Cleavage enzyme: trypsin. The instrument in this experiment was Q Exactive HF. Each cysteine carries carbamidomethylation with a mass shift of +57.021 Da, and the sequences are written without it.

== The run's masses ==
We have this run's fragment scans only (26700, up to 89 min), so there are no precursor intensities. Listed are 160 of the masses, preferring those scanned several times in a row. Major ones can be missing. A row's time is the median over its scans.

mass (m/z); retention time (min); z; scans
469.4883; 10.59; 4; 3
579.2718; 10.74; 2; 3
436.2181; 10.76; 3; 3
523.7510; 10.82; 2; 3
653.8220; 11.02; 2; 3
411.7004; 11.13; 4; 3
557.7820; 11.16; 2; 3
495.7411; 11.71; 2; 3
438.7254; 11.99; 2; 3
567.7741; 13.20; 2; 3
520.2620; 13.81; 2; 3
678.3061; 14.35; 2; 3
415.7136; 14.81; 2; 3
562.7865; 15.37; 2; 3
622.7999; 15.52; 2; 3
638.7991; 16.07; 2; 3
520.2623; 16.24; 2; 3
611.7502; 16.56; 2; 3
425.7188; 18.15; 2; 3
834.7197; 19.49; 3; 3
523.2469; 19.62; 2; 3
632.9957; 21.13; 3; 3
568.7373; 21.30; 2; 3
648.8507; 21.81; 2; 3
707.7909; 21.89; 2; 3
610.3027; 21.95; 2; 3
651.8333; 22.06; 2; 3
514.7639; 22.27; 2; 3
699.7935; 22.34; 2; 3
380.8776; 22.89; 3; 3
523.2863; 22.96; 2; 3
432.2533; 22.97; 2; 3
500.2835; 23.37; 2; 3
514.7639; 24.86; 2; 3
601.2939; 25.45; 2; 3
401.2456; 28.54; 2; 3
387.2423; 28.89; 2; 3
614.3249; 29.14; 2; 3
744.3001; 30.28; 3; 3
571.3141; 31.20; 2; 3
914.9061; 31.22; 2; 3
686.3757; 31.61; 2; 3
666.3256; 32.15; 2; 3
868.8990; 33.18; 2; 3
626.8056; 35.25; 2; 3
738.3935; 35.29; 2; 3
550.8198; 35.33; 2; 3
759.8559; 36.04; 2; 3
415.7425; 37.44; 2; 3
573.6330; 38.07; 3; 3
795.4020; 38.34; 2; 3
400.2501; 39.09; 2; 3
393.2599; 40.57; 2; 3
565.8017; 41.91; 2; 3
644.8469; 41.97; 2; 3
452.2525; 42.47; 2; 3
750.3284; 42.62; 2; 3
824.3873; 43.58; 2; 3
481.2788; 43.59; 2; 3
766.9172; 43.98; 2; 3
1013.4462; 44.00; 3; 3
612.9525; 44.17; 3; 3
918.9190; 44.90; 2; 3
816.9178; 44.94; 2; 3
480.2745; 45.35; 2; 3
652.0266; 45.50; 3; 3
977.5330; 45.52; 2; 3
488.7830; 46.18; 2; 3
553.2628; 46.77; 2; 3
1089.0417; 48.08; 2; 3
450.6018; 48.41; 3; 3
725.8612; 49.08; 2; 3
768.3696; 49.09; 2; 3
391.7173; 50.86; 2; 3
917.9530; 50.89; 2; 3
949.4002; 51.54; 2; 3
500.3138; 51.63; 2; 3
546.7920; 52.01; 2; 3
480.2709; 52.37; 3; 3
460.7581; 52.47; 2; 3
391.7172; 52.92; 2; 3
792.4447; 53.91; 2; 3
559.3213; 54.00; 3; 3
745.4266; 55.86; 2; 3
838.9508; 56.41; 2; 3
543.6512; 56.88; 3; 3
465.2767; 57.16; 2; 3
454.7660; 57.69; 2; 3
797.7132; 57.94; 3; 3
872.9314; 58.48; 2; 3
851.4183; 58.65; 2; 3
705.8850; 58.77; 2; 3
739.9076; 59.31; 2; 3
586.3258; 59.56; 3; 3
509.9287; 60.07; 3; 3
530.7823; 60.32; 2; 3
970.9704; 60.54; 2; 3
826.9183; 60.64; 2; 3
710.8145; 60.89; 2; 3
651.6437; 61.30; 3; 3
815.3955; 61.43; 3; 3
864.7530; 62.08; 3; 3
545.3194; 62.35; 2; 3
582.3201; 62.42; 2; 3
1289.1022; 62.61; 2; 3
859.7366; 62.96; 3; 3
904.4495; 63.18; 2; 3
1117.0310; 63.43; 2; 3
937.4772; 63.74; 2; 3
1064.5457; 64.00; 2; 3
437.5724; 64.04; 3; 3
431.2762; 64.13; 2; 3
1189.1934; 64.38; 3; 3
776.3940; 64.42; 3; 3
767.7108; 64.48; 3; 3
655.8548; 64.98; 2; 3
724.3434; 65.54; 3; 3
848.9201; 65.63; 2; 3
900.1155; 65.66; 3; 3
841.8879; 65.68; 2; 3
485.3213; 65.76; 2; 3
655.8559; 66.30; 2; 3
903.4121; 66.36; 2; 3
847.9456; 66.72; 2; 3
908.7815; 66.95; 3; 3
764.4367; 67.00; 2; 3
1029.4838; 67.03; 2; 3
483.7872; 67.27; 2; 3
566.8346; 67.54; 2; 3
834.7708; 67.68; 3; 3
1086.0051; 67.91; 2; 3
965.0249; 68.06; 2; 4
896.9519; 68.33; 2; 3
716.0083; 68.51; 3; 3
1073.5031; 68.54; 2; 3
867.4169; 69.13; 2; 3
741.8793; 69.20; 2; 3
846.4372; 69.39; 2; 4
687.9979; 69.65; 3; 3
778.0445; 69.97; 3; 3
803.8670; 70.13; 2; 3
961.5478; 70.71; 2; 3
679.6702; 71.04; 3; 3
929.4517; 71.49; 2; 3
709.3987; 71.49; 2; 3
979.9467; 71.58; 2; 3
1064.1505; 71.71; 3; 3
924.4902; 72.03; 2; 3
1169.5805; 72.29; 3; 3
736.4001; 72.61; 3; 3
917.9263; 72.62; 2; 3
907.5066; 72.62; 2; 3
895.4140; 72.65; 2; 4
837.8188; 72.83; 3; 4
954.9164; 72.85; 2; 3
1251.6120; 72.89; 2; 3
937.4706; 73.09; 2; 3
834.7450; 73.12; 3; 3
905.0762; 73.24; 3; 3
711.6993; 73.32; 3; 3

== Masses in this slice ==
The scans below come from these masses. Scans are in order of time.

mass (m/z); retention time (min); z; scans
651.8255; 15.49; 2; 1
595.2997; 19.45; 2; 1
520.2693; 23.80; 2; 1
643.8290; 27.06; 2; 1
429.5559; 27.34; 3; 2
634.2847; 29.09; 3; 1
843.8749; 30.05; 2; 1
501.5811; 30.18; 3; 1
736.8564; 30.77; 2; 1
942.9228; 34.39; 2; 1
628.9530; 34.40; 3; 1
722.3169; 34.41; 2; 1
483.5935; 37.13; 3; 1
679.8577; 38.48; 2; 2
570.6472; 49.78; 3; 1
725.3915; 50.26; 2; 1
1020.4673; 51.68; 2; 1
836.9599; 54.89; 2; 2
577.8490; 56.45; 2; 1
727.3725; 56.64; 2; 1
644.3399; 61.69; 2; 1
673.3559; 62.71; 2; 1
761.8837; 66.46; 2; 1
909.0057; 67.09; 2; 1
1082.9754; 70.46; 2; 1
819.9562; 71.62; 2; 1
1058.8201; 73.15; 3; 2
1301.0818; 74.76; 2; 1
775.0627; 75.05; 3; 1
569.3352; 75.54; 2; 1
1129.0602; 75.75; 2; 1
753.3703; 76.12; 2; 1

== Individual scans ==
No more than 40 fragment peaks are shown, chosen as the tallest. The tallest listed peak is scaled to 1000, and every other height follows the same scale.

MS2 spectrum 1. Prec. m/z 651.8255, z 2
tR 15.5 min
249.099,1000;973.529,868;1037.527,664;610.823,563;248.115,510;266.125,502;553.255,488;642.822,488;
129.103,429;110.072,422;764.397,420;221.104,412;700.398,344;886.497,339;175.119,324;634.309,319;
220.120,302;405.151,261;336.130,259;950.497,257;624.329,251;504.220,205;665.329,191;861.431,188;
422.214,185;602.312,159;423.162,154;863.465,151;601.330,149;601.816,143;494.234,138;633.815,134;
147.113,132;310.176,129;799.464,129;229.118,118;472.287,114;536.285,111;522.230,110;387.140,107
ID: QHSSVVETM(ox)LR
Probability: 99%
Peak assignments:
H immonium 110.072
y1+ 175.119
int. VE 229.118
b2-H2O+ 248.115
b2-NH3+ 249.099
b2+ 266.125
b3-NH3+ 336.130
b4-NH3+ 423.162
y4-CH4SO+ 472.287
b5-NH3+ 522.230
y4+ 536.285
y5-CH4SO+ 601.330
prec-H2O++ 642.822
y5+ 665.329
y6-CH4SO+ 700.398
y6+ 764.397
y7-CH4SO+ 799.464
y7+ 863.465
y8-CH4SO+ 886.497
y8+ 950.497
y9-CH4SO+ 973.529
y9+ 1037.527

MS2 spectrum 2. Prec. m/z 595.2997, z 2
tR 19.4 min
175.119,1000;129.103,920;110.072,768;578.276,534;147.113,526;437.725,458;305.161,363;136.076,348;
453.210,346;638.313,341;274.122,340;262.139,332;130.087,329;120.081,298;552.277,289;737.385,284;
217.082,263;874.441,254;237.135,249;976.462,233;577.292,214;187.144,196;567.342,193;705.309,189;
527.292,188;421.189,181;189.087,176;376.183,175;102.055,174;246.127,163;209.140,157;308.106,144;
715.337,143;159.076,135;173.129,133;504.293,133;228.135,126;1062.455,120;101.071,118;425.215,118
ID: DTVHVYVNDK
Probability: 90%
Peak assignments:
H immonium 110.072
y1-H2O+ 129.103
y1-NH3+ 130.087
Y immonium 136.076
y1+ 147.113
a2+ 189.087
int. VH-CO 209.140
b2+ 217.082
int. VH 237.135
y2+ 262.139
y3+ 376.183
a4+ 425.215
y7++ 437.725
b4+ 453.210
b5+ 552.277
y5+ 638.313
b6+ 715.337
y6+ 737.385
y7+ 874.441

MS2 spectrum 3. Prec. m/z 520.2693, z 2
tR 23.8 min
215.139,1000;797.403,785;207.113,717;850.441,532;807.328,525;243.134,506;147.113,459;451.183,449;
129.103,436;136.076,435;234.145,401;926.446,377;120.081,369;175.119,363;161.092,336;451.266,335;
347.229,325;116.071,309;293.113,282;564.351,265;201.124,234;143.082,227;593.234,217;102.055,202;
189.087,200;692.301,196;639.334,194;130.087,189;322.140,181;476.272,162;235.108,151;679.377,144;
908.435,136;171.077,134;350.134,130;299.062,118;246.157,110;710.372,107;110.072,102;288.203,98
ID: IESAYEISK
Probability: 99%
Peak assignments:
E immonium 102.055
y1-H2O+ 129.103
y1-NH3+ 130.087
Y immonium 136.076
y1+ 147.113
int. IS 201.124
int. AY-CO 207.113
a2+ 215.139
y2+ 234.145
int. AY 235.108
b2+ 243.134
int. YE 293.113
int. SAY 322.140
y3+ 347.229
int. ESAY 451.183
y4+ 476.272
y5+ 639.334
y6+ 710.372
y7+ 797.403
y8-H2O+ 908.435
y8+ 926.446

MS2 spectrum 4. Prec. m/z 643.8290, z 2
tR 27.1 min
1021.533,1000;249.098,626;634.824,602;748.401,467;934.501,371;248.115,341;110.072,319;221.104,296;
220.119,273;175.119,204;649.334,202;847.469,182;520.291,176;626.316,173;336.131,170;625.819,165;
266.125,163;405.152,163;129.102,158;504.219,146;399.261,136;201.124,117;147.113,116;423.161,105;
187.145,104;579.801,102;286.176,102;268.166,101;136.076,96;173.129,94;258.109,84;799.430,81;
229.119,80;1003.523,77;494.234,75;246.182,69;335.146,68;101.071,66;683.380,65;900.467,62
Compared with scan 1, the neutral mass is about 15.99 Da lighter. Shared peaks include scan 1's b2+ and y1+. Shifted by that mass: that scan's y4+ to 520.291, y5+ to 649.334, y6+ to 748.401, y7+ to 847.469, y8+ to 934.501.
ID: QHSSVVETMLR
Probability: 99%
Peak assignments:
a1+ 101.071
H immonium 110.072
y1+ 175.119
int. VE-CO 201.124
int. VE 229.119
b2-H2O+ 248.115
b2-NH3+ 249.098
b2+ 266.125
int. SVV-H2O 268.166
int. SVV 286.176
b3-H2O+ 335.146
b3-NH3+ 336.131
b4-NH3+ 423.161
y4+ 520.291
y10++ 579.801
prec-H2O++ 634.824
y5+ 649.334
y6+ 748.401
y7+ 847.469
y8+ 934.501
y9-H2O+ 1003.523
y9+ 1021.533

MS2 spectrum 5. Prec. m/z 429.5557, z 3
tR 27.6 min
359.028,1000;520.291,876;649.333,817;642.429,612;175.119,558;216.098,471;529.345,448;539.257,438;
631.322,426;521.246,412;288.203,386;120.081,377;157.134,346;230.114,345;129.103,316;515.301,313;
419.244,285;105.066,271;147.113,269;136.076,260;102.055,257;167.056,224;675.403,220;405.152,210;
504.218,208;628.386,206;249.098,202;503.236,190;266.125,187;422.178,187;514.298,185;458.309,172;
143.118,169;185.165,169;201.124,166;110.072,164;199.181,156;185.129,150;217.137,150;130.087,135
The same neutral mass as scan 4, at another charge. The peaks in common include scan 4's b2+, y1+, y4+ and y5+.
ID: QHSSVVETMLR
Probability: 99%
Peak assignments:
E immonium 102.055
H immonium 110.072
y1+ 175.119
b2-NH3+ 249.098
b2+ 266.125
y2+ 288.203
y3+ 419.244
b4-H2O+ 422.178
y4+ 520.291
b5-H2O+ 521.246
b5+ 539.257
y5-H2O+ 631.322
y5+ 649.333

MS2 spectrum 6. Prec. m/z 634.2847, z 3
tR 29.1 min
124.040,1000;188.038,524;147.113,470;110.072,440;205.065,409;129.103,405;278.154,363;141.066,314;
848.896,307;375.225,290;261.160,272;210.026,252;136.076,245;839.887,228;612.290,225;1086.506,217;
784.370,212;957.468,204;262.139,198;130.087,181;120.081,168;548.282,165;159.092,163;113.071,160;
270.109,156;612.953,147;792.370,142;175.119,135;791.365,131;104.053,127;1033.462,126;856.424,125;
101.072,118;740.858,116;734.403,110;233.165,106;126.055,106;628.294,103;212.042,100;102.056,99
ID: GM(ox)ESSGLHETTYNSIMK
Probability: 99%
Peak assignments:
E immonium 102.056
M immonium 104.053
H immonium 110.072
y1-H2O+ 129.103
y1-NH3+ 130.087
Y immonium 136.076
b2-CH4SO+ 141.066
y1+ 147.113
b2+ 205.065
b3-CH4SO+ 270.109
y2+ 278.154
y10++ 612.290
prec-CH4SO+++ 612.953
y13++ 740.858
y14++ 784.370
y15-H2O++ 839.887
y15++ 848.896
y7+ 856.424
y8+ 957.468
y9+ 1086.506

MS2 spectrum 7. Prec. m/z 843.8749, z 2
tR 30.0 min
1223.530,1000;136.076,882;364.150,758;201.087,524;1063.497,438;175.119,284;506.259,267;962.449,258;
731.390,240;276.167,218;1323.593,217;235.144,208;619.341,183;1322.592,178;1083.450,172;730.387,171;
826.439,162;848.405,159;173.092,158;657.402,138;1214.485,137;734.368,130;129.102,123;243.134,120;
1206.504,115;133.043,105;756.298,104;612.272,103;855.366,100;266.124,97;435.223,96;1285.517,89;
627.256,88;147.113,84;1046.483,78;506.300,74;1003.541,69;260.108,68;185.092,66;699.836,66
ID: AEYVCTNNDITETR as its M+1 isotope
Probability: 99%
Peak assignments:
C(cam) immonium 133.043
Y immonium 136.076
a2+ 173.092
y1+ 175.119
b2+ 201.087
int. VC 260.108
y2+ 276.167
b3+ 364.150
y4+ 506.259
y10++ 612.272
y5+ 619.341
y6+ 734.368
y7+ 848.405
y8+ 962.449
y9-NH3+ 1046.483
y9+ 1063.497
y10-NH3+ 1206.504
y10+ 1223.530
y11+ 1322.592
y11+ isotope 1323.593

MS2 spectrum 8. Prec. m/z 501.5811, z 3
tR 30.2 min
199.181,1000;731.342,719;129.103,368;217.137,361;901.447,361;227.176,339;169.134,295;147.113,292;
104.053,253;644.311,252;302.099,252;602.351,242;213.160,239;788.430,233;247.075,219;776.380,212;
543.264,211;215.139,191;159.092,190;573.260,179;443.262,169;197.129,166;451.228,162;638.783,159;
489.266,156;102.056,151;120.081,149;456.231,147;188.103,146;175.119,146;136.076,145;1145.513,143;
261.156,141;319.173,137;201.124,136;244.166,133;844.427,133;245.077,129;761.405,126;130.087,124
ID: LLMDEGLSTSHGSR
Probability: 99%
Peak assignments:
E immonium 102.056
M immonium 104.053
y1+ 175.119
a2+ 199.181
int. LS 201.124
b2+ 227.176
int. DE 245.077
int. MD 247.075
int. DEG 302.099
y3+ 319.173
y9++ 451.228
y4+ 456.231
y5+ 543.264
y11++ 573.260
y12++ 638.783
y6+ 644.311
y7+ 731.342
y8+ 844.427
y9+ 901.447
y11+ 1145.513

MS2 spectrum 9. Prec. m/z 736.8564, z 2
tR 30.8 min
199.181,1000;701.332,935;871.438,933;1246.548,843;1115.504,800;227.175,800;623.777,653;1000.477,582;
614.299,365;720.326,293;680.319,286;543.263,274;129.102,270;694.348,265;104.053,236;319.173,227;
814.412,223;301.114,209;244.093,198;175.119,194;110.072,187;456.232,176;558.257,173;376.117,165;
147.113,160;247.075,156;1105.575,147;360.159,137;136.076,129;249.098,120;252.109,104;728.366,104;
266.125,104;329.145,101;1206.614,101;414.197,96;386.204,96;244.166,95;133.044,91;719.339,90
ID: LLMDEGLSASHGSR
Probability: 90%
Peak assignments:
M immonium 104.053
H immonium 110.072
y1+ 175.119
a2+ 199.181
b2+ 227.175
int. MD 247.075
y3+ 319.173
int. LMD 360.159
int. MDE 376.117
y4+ 456.232
y5+ 543.263
y11++ 558.257
y6+ 614.299
y12++ 623.777
y13++ 680.319
y7+ 701.332
y8+ 814.412
y9+ 871.438
y10+ 1000.477
y11+ 1115.504
y12+ 1246.548

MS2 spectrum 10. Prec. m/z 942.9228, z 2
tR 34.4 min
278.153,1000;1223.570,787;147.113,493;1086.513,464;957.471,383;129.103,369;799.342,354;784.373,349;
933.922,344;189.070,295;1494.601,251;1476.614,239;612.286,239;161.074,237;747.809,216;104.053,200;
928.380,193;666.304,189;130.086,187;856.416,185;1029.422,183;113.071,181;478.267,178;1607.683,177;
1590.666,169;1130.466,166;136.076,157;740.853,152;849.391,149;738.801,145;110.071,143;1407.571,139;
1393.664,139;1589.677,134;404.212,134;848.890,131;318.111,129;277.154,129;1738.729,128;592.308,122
Against scan 6, this peptide measures about 16.00 Da lighter. Shared peaks include scan 6's y2+, y7+, y8+, y9+, y10++, y13++, y14++ and y15++. Moved by the same mass: that scan's b2+ to 189.070.
ID: GMESSGLHETTYNSIMK
Probability: 99%
Peak assignments:
M immonium 104.053
H immonium 110.071
y1-H2O+ 129.103
y1-NH3+ 130.086
Y immonium 136.076
y1+ 147.113
a2+ 161.074
b2+ 189.070
y2+ 278.153
b3+ 318.111
y4+ 478.267
y5+ 592.308
y10++ 612.286
b14-H2O++ 738.801
y13++ 740.853
b14++ 747.809
y14++ 784.373
b8+ 799.342
y15++ 848.890
y15++ isotope 849.391
y7+ 856.416
b9+ 928.380
prec-H2O++ 933.922
y8+ 957.471
b10+ 1029.422
y9+ 1086.513
b11+ 1130.466
y10+ 1223.570
y12+ 1393.664
b13+ 1407.571
b14-H2O+ 1476.614
b14+ 1494.601
b15-H2O+ 1589.677
b15-NH3+ 1590.666
b15+ 1607.683
b16+ 1738.729

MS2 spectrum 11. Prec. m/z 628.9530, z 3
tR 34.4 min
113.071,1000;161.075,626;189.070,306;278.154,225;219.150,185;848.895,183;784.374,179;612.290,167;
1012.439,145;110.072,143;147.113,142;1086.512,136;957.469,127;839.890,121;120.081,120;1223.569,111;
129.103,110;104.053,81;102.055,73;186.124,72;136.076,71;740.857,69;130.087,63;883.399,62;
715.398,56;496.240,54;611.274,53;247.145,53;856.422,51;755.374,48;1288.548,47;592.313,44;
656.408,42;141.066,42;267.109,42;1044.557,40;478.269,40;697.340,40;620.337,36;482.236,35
The same neutral mass as scan 10, in a different charge state and at about the same time. The peaks in common include that scan's y7+, y8+, y9+, y10+, y10++, y13++, y14++ and y15++.
ID: GMESSGLHETTYNSIMK
Probability: 99%
Peak assignments:
E immonium 102.055
M immonium 104.053
H immonium 110.072
y1-H2O+ 129.103
y1-NH3+ 130.087
Y immonium 136.076
y1+ 147.113
a2+ 161.075
b2+ 189.070
int. HE 267.109
y2+ 278.154
y4+ 478.269
y5+ 592.313
y10++ 612.290
y12++ 697.340
y13++ 740.857
y6+ 755.374
y14++ 784.374
y15-H2O++ 839.890
y15++ 848.895
y7+ 856.422
y8+ 957.469
y9+ 1086.512
y10+ 1223.569

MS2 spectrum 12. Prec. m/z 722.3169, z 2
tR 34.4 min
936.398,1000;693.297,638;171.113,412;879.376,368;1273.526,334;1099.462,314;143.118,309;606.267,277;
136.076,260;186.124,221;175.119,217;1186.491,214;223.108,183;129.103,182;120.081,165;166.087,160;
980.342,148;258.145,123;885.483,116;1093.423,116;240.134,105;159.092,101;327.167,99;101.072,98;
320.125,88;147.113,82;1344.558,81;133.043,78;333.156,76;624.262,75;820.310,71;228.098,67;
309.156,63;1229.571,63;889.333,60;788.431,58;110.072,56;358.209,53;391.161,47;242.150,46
ID: VASSYGWSGNMER
Probability: 99%
Peak assignments:
Y immonium 136.076
a2+ 143.118
W immonium 159.092
b2+ 171.113
y1+ 175.119
b3-H2O+ 240.134
b3+ 258.145
b4-H2O+ 327.167
y5+ 606.267
y6+ 693.297
y7+ 879.376
y8+ 936.398
y9+ 1099.462
y10+ 1186.491
y11+ 1273.526
y12+ 1344.558

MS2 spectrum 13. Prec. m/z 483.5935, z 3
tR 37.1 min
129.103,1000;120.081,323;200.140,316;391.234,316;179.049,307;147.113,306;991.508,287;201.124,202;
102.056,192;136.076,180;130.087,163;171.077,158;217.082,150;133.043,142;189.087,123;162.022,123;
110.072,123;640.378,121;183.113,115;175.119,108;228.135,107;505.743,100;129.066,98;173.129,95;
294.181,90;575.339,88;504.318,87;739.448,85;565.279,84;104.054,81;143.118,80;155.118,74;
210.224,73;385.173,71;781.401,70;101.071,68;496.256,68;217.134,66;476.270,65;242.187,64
ID: TDLKPSSSELPFK
Probability: 99%
Peak assignments:
E immonium 102.056
F immonium 120.081
y1-H2O+ 129.103
y1-NH3+ 130.087
y1+ 147.113
a2+ 189.087
b2+ 217.082
y2+ 294.181
y3+ 391.234
y9++ 496.256
y4+ 504.318
y9+ 991.508

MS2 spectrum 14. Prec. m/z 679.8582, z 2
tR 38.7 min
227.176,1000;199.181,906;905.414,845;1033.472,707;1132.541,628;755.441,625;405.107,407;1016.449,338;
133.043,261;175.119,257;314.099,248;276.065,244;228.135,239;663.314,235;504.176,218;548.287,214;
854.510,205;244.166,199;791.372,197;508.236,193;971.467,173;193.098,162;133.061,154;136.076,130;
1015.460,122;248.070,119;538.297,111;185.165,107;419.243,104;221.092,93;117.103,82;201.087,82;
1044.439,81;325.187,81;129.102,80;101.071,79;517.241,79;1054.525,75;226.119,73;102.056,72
ID: LLVQNQDEMLR
Probability: 99%
Peak assignments:
Q immonium 101.071
E immonium 102.056
y1+ 175.119
a2+ 199.181
b2+ 227.176
int. VQ 228.135
y3+ 419.243
int. QDEM 504.176
y8-H2O++ 508.236
y8++ 517.241
y4+ 548.287
y5+ 663.314
y6+ 791.372
y7+ 905.414
y8-H2O+ 1015.460
y8-NH3+ 1016.449
y8+ 1033.472
y9+ 1132.541

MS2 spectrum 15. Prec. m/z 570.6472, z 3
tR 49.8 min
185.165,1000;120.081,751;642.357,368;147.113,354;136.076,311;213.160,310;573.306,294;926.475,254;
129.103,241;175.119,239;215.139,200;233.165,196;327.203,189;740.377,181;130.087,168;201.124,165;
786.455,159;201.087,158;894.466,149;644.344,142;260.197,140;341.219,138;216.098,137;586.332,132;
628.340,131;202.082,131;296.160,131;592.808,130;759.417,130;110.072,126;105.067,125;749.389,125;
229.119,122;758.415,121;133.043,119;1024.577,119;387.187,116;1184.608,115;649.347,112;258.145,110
ID: LVEALCTEHGINLLK
Probability: 90%
Peak assignments:
H immonium 110.072
y1-H2O+ 129.103
y1-NH3+ 130.087
C(cam) immonium 133.043
y1+ 147.113
a2+ 185.165
b2+ 213.160
y2+ 260.197
int. INL 341.219
y10++ 592.808
y11++ 649.347
y13-H2O++ 740.377
y13++ 749.389
y9+ 1024.577
y10+ 1184.608

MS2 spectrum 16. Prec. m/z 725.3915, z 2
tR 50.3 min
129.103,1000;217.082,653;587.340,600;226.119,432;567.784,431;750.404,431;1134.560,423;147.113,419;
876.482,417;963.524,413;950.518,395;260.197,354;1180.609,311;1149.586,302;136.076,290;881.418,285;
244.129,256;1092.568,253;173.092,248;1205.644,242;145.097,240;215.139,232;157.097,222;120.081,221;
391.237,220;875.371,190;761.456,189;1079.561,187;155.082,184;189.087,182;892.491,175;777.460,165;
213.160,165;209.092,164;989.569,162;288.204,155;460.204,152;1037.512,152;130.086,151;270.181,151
ID: KDLRICNGTIMK as its M+1 isotope
Probability: 75%
Competing matches: anything else - 25%
Peak assignments:
y1-H2O+ 129.103
y1-NH3+ 130.086
y1+ 147.113
b2-H2O+ 226.119
b2+ 244.129
y3+ 391.237
y9+ 1092.568
y10+ 1205.644

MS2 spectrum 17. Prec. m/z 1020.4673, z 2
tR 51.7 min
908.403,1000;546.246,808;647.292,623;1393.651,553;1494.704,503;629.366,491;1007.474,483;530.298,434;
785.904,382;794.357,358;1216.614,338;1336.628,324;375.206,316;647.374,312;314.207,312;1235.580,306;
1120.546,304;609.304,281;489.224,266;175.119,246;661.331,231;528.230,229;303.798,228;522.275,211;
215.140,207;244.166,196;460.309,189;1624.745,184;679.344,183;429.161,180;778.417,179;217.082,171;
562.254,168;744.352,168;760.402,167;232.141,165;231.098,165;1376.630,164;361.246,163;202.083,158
ID: VTDTETGTDLVNFTGPCGR
Probability: 99%
Peak assignments:
y1+ 175.119
int. TD 217.082
int. TE 231.098
y2+ 232.141
y4+ 489.224
b5-H2O+ 528.230
b5+ 546.246
b6+ 647.292
y7+ 794.357
y8+ 908.403
y9+ 1007.474
y10+ 1120.546
y11+ 1235.580
y12+ 1336.628
b13-NH3+ 1376.630
b13+ 1393.651
b14+ 1494.704

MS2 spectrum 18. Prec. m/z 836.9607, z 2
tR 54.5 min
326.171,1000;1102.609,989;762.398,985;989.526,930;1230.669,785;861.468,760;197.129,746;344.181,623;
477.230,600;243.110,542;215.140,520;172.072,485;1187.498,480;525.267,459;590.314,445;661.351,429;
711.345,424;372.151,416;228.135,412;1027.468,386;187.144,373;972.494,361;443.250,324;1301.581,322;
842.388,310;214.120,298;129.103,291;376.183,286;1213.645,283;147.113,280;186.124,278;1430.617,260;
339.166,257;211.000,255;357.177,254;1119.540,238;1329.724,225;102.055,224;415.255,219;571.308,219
ID: LTEVQLQVTALTNDK
Probability: 99%
Peak assignments:
E immonium 102.055
y1-H2O+ 129.103
y1+ 147.113
a2+ 187.144
b2-H2O+ 197.129
b2+ 215.140
int. VQ 228.135
b3-H2O+ 326.171
int. EVQ-H2O 339.166
b3+ 344.181
int. EVQ 357.177
y3+ 376.183
a4+ 415.255
b4+ 443.250
y4+ 477.230
b5+ 571.308
y5+ 590.314
y6+ 661.351
y7+ 762.398
y8+ 861.468
y9-NH3+ 972.494
y9+ 989.526
y10+ 1102.609
y11-NH3+ 1213.645
y11+ 1230.669
y12+ 1329.724

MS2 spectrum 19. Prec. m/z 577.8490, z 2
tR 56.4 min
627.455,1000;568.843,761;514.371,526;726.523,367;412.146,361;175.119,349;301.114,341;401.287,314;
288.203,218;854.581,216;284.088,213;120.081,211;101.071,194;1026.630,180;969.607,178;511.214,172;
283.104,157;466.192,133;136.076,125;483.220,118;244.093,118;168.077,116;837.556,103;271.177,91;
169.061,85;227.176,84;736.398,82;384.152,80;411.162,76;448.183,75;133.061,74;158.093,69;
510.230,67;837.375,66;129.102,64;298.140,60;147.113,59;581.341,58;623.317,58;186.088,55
ID: QGDQVLLILR
Probability: 99%
Peak assignments:
a1+ 101.071
a2+ 158.093
b2-H2O+ 168.077
b2-NH3+ 169.061
y1+ 175.119
b2+ 186.088
int. LL 227.176
int. DQ 244.093
y2-NH3+ 271.177
b3-H2O+ 283.104
b3-NH3+ 284.088
y2+ 288.203
b3+ 301.114
y3+ 401.287
b4-H2O+ 411.162
b4-NH3+ 412.146
b5-H2O+ 510.230
b5-NH3+ 511.214
y4+ 514.371
prec-H2O++ 568.843
b6-H2O+ 623.317
y5+ 627.455
y6+ 726.523
b7-H2O+ 736.398
y7-NH3+ 837.556
y7+ 854.581
y8+ 969.607
y9+ 1026.630

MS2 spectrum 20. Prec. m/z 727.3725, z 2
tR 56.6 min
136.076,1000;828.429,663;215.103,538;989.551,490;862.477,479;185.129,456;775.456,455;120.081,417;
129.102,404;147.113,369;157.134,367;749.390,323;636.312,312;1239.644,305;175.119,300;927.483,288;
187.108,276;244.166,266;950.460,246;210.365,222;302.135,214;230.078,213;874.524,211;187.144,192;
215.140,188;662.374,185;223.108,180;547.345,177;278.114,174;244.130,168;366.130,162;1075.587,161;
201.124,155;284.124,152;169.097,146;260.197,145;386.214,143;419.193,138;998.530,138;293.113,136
ID: VDSYDVLDTSVIK
Probability: 99%
Peak assignments:
y1-H2O+ 129.102
Y immonium 136.076
y1+ 147.113
a2+ 187.108
b2+ 215.103
y2+ 260.197
b3-H2O+ 284.124
b3+ 302.135
int. DSY 366.130
y5+ 547.345
y6+ 662.374
y7+ 775.456
y8+ 874.524
y9+ 989.551
y11+ 1239.644

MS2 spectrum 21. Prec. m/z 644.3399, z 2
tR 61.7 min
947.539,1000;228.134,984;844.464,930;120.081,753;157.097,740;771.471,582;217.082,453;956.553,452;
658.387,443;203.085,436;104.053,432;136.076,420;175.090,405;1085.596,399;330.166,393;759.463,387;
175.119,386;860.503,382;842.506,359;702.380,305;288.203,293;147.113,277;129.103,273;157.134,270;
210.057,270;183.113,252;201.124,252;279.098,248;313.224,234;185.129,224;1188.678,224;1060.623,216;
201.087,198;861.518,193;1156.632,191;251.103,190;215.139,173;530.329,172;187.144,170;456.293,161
ID: MAENALQELLR
Probability: 99%
Peak assignments:
M immonium 104.053
a2+ 175.090
y1+ 175.119
b2+ 203.085
y2+ 288.203
y4+ 530.329
y5+ 658.387
y6+ 771.471
y7+ 842.506
y8+ 956.553
y9+ 1085.596
y10+ 1156.632

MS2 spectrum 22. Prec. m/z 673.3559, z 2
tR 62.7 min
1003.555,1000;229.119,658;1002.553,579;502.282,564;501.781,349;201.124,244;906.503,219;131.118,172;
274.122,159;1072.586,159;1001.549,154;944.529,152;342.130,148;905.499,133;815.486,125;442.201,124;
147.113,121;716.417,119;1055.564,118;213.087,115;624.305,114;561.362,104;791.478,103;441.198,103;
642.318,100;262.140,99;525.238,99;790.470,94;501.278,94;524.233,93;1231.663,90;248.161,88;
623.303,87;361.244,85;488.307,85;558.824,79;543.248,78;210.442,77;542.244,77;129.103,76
ID: ICQEVLDLLDK
Probability: 99%
Peak assignments:
y1-H2O+ 129.103
y1+ 147.113
y2+ 262.140
b2+ 274.122
y4+ 488.307
y6+ 716.417
y7+ 815.486
y8+ 944.529
y9-NH3+ 1055.564
y9+ 1072.586

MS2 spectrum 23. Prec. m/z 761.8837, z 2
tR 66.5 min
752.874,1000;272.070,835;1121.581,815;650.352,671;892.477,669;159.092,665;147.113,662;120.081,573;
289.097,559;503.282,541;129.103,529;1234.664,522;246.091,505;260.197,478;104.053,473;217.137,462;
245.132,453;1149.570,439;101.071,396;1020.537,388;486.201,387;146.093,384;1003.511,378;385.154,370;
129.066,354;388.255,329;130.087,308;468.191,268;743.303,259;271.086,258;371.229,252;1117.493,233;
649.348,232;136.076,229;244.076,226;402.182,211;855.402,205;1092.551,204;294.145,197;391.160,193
ID: QCLTQELFDQLK
Probability: 99%
Peak assignments:
a1+ 101.071
F immonium 120.081
y1-H2O+ 129.103
y1-NH3+ 130.087
y1+ 147.113
y2+ 260.197
b2-H2O+ 271.086
b2-NH3+ 272.070
b2+ 289.097
y3-NH3+ 371.229
b3-NH3+ 385.154
y3+ 388.255
int. FDQ 391.160
b3+ 402.182
b4-NH3+ 486.201
y4+ 503.282
y5+ 650.352
b6-NH3+ 743.303
prec-H2O++ 752.874
b7-H2O+ 855.402
y7+ 892.477
y8-NH3+ 1003.511
y8+ 1020.537
b9-H2O+ 1117.493
y9+ 1121.581
y10+ 1234.664

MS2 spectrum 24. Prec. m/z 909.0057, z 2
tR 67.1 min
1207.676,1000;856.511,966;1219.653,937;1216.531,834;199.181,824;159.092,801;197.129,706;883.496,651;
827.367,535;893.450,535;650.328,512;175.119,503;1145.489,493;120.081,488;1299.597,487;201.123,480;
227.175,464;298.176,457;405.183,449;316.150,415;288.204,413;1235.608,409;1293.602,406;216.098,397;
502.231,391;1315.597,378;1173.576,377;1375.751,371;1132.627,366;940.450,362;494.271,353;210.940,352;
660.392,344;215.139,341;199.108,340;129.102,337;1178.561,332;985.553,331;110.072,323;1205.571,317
ID: IISQGVSFEPVSVDVLK
Probability: 90%
Peak assignments:
F immonium 120.081
y1-H2O+ 129.102
a2+ 199.181
b2+ 227.175
y6+ 660.392
y8+ 856.511
y9+ 985.553
y10+ 1132.627
y11+ 1219.653
y13+ 1375.751

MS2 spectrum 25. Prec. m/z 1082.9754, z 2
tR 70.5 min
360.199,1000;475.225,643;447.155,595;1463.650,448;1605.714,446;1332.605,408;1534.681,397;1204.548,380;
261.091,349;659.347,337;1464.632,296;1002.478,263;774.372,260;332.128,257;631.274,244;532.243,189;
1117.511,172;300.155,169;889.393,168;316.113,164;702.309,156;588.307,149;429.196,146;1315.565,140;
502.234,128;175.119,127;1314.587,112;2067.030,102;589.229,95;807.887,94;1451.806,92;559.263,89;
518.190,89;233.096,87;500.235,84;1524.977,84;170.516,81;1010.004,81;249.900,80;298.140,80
ID: MEADIAAMQSDLDDALN(deam)GQR
Probability: 99%
Peak assignments:
y1+ 175.119
a2+ 233.096
b2+ 261.091
int. ADI 300.155
int. EAD 316.113
b3+ 332.128
y3+ 360.199
int. EADI 429.196
b4+ 447.155
y4+ 475.225
y10++ 559.263
y5+ 588.307
b6+ 631.274
y6+ 659.347
b7+ 702.309
y7+ 774.372
y8+ 889.393
y9+ 1002.478
y10+ 1117.511
y11+ 1204.548
y12-H2O+ 1314.587
y12-NH3+ 1315.565
y12+ 1332.605
y13+ 1463.650
y14+ 1534.681
y15+ 1605.714

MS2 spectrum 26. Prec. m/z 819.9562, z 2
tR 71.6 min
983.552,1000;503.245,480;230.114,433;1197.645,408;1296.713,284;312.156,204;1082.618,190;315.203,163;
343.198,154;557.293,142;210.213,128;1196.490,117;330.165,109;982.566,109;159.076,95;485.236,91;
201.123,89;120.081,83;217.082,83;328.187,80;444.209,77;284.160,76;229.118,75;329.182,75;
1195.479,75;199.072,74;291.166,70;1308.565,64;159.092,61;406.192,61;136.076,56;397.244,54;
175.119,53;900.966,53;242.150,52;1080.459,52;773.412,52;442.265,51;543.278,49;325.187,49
ID: TGAIVDVPIGEEILGR
Probability: 99%
Peak assignments:
b2+ 159.076
y1+ 175.119
b3+ 230.114
int. GAI 242.150
int. DVP 312.156
a4+ 315.203
b4-H2O+ 325.187
int. IVD 328.187
b4+ 343.198
b5+ 442.265
b6+ 557.293
y7+ 773.412
y9+ 983.552
y10+ 1082.618
y11+ 1197.645
y12+ 1296.713

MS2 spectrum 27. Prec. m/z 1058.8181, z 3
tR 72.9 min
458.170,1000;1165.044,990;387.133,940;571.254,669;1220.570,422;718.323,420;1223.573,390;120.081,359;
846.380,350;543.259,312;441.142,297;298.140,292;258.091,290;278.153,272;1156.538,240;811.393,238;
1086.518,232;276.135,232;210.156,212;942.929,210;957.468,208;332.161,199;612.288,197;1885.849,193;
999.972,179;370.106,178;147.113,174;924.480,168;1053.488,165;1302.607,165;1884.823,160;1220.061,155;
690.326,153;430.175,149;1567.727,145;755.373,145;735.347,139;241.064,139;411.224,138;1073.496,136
Compared with scan 6, the neutral mass is about 1273.60 Da heavier. The peaks in common include that scan's y1+, y2+, y8+, y9+ and y10++.
ID: CPEAM(ox)LQPSFLGMESSGLHETTYNSIMK
Probability: 70%
Competing matches: CPEALM(ox)QPSFLGMESSGLHETTYNSIMK - 15%
The peaks leave doubt about the order of one residue pair.
Peak assignments (top candidate):
F immonium 120.081
y1+ 147.113
b2+ 258.091
y2+ 278.153
int. PEA 298.140
int. PSF 332.161
b3+ 387.133
a4+ 430.175
b4+ 458.170
y10++ 612.288
y6+ 755.373
y17++ 942.929
y8+ 957.468
y9+ 1086.518
y21-NH3++ 1156.538
y21++ 1165.044
y22-H2O++ 1220.061
y22-NH3++ 1220.570
y10+ 1223.573
y14+ 1567.727
y17+ 1884.823

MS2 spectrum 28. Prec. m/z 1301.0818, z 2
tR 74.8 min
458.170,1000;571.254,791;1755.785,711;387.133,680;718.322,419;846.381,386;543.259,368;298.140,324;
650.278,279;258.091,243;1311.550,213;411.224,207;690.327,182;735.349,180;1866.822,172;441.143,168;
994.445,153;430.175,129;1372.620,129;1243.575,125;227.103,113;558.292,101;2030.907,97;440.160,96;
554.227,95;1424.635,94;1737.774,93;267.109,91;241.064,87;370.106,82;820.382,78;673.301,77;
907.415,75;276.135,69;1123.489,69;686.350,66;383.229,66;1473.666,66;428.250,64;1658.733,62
ID: CPEALM(ox)QPSFLGMESSGLHETTY
Probability: 45%
Competing matches: CPEAM(ox)LQPSFLGMESSGLHETTY - 30%; anything else - 25%
The peaks leave doubt about the order of one residue pair.
Peak assignments (top candidate):
int. PE 227.103
b2+ 258.091
int. HE 267.109
int. PEA 298.140
b3+ 387.133
int. PEAL 411.224
a4+ 430.175
b4-H2O+ 440.160
b4+ 458.170
a5+ 543.259
b5+ 571.254
y5+ 650.278
y7+ 820.382
y8+ 907.415
y9+ 994.445
y10+ 1123.489
y12+ 1311.550
y13+ 1424.635
y15+ 1658.733
y16-H2O+ 1737.774
y16+ 1755.785
y17-NH3+ 1866.822

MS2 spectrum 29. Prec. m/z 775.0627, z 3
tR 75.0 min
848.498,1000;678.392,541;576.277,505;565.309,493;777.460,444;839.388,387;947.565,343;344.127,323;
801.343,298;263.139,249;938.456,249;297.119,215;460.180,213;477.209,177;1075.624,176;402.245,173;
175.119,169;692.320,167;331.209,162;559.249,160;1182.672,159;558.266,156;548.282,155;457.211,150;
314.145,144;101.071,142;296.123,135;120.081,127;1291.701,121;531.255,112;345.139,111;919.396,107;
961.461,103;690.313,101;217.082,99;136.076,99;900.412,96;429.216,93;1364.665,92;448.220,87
ID: QGQYVPM(ox)AVEEQVAVIYAGVR
Probability: 98%
Peak assignments:
a1+ 101.071
Y immonium 136.076
y1+ 175.119
int. YV 263.139
b3-NH3+ 297.119
b3+ 314.145
y3+ 331.209
y4+ 402.245
int. GQYV 448.220
b4-NH3+ 460.180
b4+ 477.209
y5-NH3+ 548.282
b5-H2O+ 558.266
b5-NH3+ 559.249
y5+ 565.309
b5+ 576.277
y6+ 678.392
y7+ 777.460
y8+ 848.498
y9+ 947.565
y10+ 1075.624

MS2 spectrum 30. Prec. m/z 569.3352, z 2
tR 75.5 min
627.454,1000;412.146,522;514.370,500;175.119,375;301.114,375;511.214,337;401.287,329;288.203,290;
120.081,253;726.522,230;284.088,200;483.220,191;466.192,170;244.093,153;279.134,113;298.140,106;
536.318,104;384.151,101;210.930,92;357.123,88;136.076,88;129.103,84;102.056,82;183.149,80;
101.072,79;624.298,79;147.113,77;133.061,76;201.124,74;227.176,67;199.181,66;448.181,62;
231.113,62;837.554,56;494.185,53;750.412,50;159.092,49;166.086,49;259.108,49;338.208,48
Against scan 19, this peptide measures about 17.03 Da lighter. Shared peaks include that scan's y1+, y2+, y3+, y4+, y5+ and y6+. Shifted by that mass: scan 19's b3+ to 284.088.
ID: (pyro)-QGDQVLLILR
Probability: 99%
Peak assignments:
Q immonium 101.072
y1+ 175.119
int. LL-CO 199.181
int. LL 227.176
int. DQ 244.093
b3+ 284.088
y2+ 288.203
int. GDQ 301.114
a4+ 384.151
y3+ 401.287
b4+ 412.146
a5+ 483.220
b5-NH3+ 494.185
b5+ 511.214
y4+ 514.370
b6+ 624.298
y5+ 627.454
y6+ 726.522
y7-NH3+ 837.554

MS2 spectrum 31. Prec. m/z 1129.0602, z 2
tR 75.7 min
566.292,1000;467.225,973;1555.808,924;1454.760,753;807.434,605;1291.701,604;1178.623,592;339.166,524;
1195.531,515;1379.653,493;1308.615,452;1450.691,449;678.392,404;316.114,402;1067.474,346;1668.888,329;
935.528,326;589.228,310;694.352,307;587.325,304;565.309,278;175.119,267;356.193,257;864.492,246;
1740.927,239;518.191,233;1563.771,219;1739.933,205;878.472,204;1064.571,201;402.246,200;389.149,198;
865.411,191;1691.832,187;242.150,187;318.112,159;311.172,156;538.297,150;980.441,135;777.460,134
ID: (pyro)-QNLQVQLAAIQSDYDNLNAR
Probability: 99%
Peak assignments:
y1+ 175.119
int. LQ 242.150
a3+ 311.172
b3+ 339.166
int. NLQ 356.193
b4+ 467.225
a5+ 538.297
b5+ 566.292
y5+ 587.325
b6+ 694.352
b7+ 807.434
y7+ 865.411
b8+ 878.472
y8+ 980.441
y9+ 1067.474
y10+ 1195.531
y11+ 1308.615
y12+ 1379.653
y13+ 1450.691
y14+ 1563.771
y15+ 1691.832

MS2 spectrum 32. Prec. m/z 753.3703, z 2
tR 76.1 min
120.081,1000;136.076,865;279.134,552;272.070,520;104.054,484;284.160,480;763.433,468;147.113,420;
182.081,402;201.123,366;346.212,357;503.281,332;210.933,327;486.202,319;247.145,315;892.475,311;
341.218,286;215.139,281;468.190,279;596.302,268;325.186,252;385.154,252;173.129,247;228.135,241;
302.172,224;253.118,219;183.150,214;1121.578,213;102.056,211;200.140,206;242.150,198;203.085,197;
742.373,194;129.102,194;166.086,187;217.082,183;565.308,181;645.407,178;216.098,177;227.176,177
Relative to scan 23, the neutral mass is about 17.03 Da lighter. The peaks in common include that scan's y1+, y4+, y7+ and y9+. Moved by the same mass: that scan's b2+ to 272.070, b3+ to 385.154.
ID: (pyro)-QCLTQELFDQLK
Probability: 99%
Peak assignments:
E immonium 102.056
F immonium 120.081
y1-H2O+ 129.102
y1+ 147.113
b2+ 272.070
b3+ 385.154
b4-H2O+ 468.190
b4+ 486.202
y4+ 503.281
y6+ 763.433
y7+ 892.475
y9+ 1121.578

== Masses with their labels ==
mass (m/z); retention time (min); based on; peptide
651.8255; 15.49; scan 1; QHSSVVETM(ox)LR
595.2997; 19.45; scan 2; DTVHVYVNDK
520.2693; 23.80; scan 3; IESAYEISK
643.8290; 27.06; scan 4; QHSSVVETMLR
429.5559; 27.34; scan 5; QHSSVVETMLR
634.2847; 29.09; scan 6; GM(ox)ESSGLHETTYNSIMK
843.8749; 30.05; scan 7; AEYVCTNNDITETR as its M+1 isotope
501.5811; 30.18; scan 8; LLMDEGLSTSHGSR
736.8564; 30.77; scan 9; LLMDEGLSASHGSR
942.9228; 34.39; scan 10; GMESSGLHETTYNSIMK
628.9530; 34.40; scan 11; GMESSGLHETTYNSIMK
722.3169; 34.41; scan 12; VASSYGWSGNMER
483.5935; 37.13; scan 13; TDLKPSSSELPFK
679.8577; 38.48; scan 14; LLVQNQDEMLR
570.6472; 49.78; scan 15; LVEALCTEHGINLLK
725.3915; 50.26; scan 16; KDLRICNGTIMK as its M+1 isotope (uncertain)
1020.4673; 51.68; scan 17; VTDTETGTDLVNFTGPCGR
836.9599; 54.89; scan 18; LTEVQLQVTALTNDK
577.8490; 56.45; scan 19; QGDQVLLILR
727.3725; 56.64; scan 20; VDSYDVLDTSVIK
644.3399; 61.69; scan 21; MAENALQELLR
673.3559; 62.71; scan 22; ICQEVLDLLDK
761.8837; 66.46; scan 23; QCLTQELFDQLK
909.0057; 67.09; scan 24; IISQGVSFEPVSVDVLK
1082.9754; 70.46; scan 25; MEADIAAMQSDLDDALN(deam)GQR
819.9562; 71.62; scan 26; TGAIVDVPIGEEILGR
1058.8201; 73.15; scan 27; CPEAM(ox)LQPSFLGMESSGLHETTYNSIMK (uncertain)
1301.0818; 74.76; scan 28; CPEALM(ox)QPSFLGMESSGLHETTY (only a guess)
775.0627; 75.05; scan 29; QGQYVPM(ox)AVEEQVAVIYAGVR
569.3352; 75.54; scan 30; (pyro)-QGDQVLLILR
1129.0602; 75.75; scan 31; (pyro)-QNLQVQLAAIQSDYDNLNAR
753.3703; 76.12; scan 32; (pyro)-QCLTQELFDQLK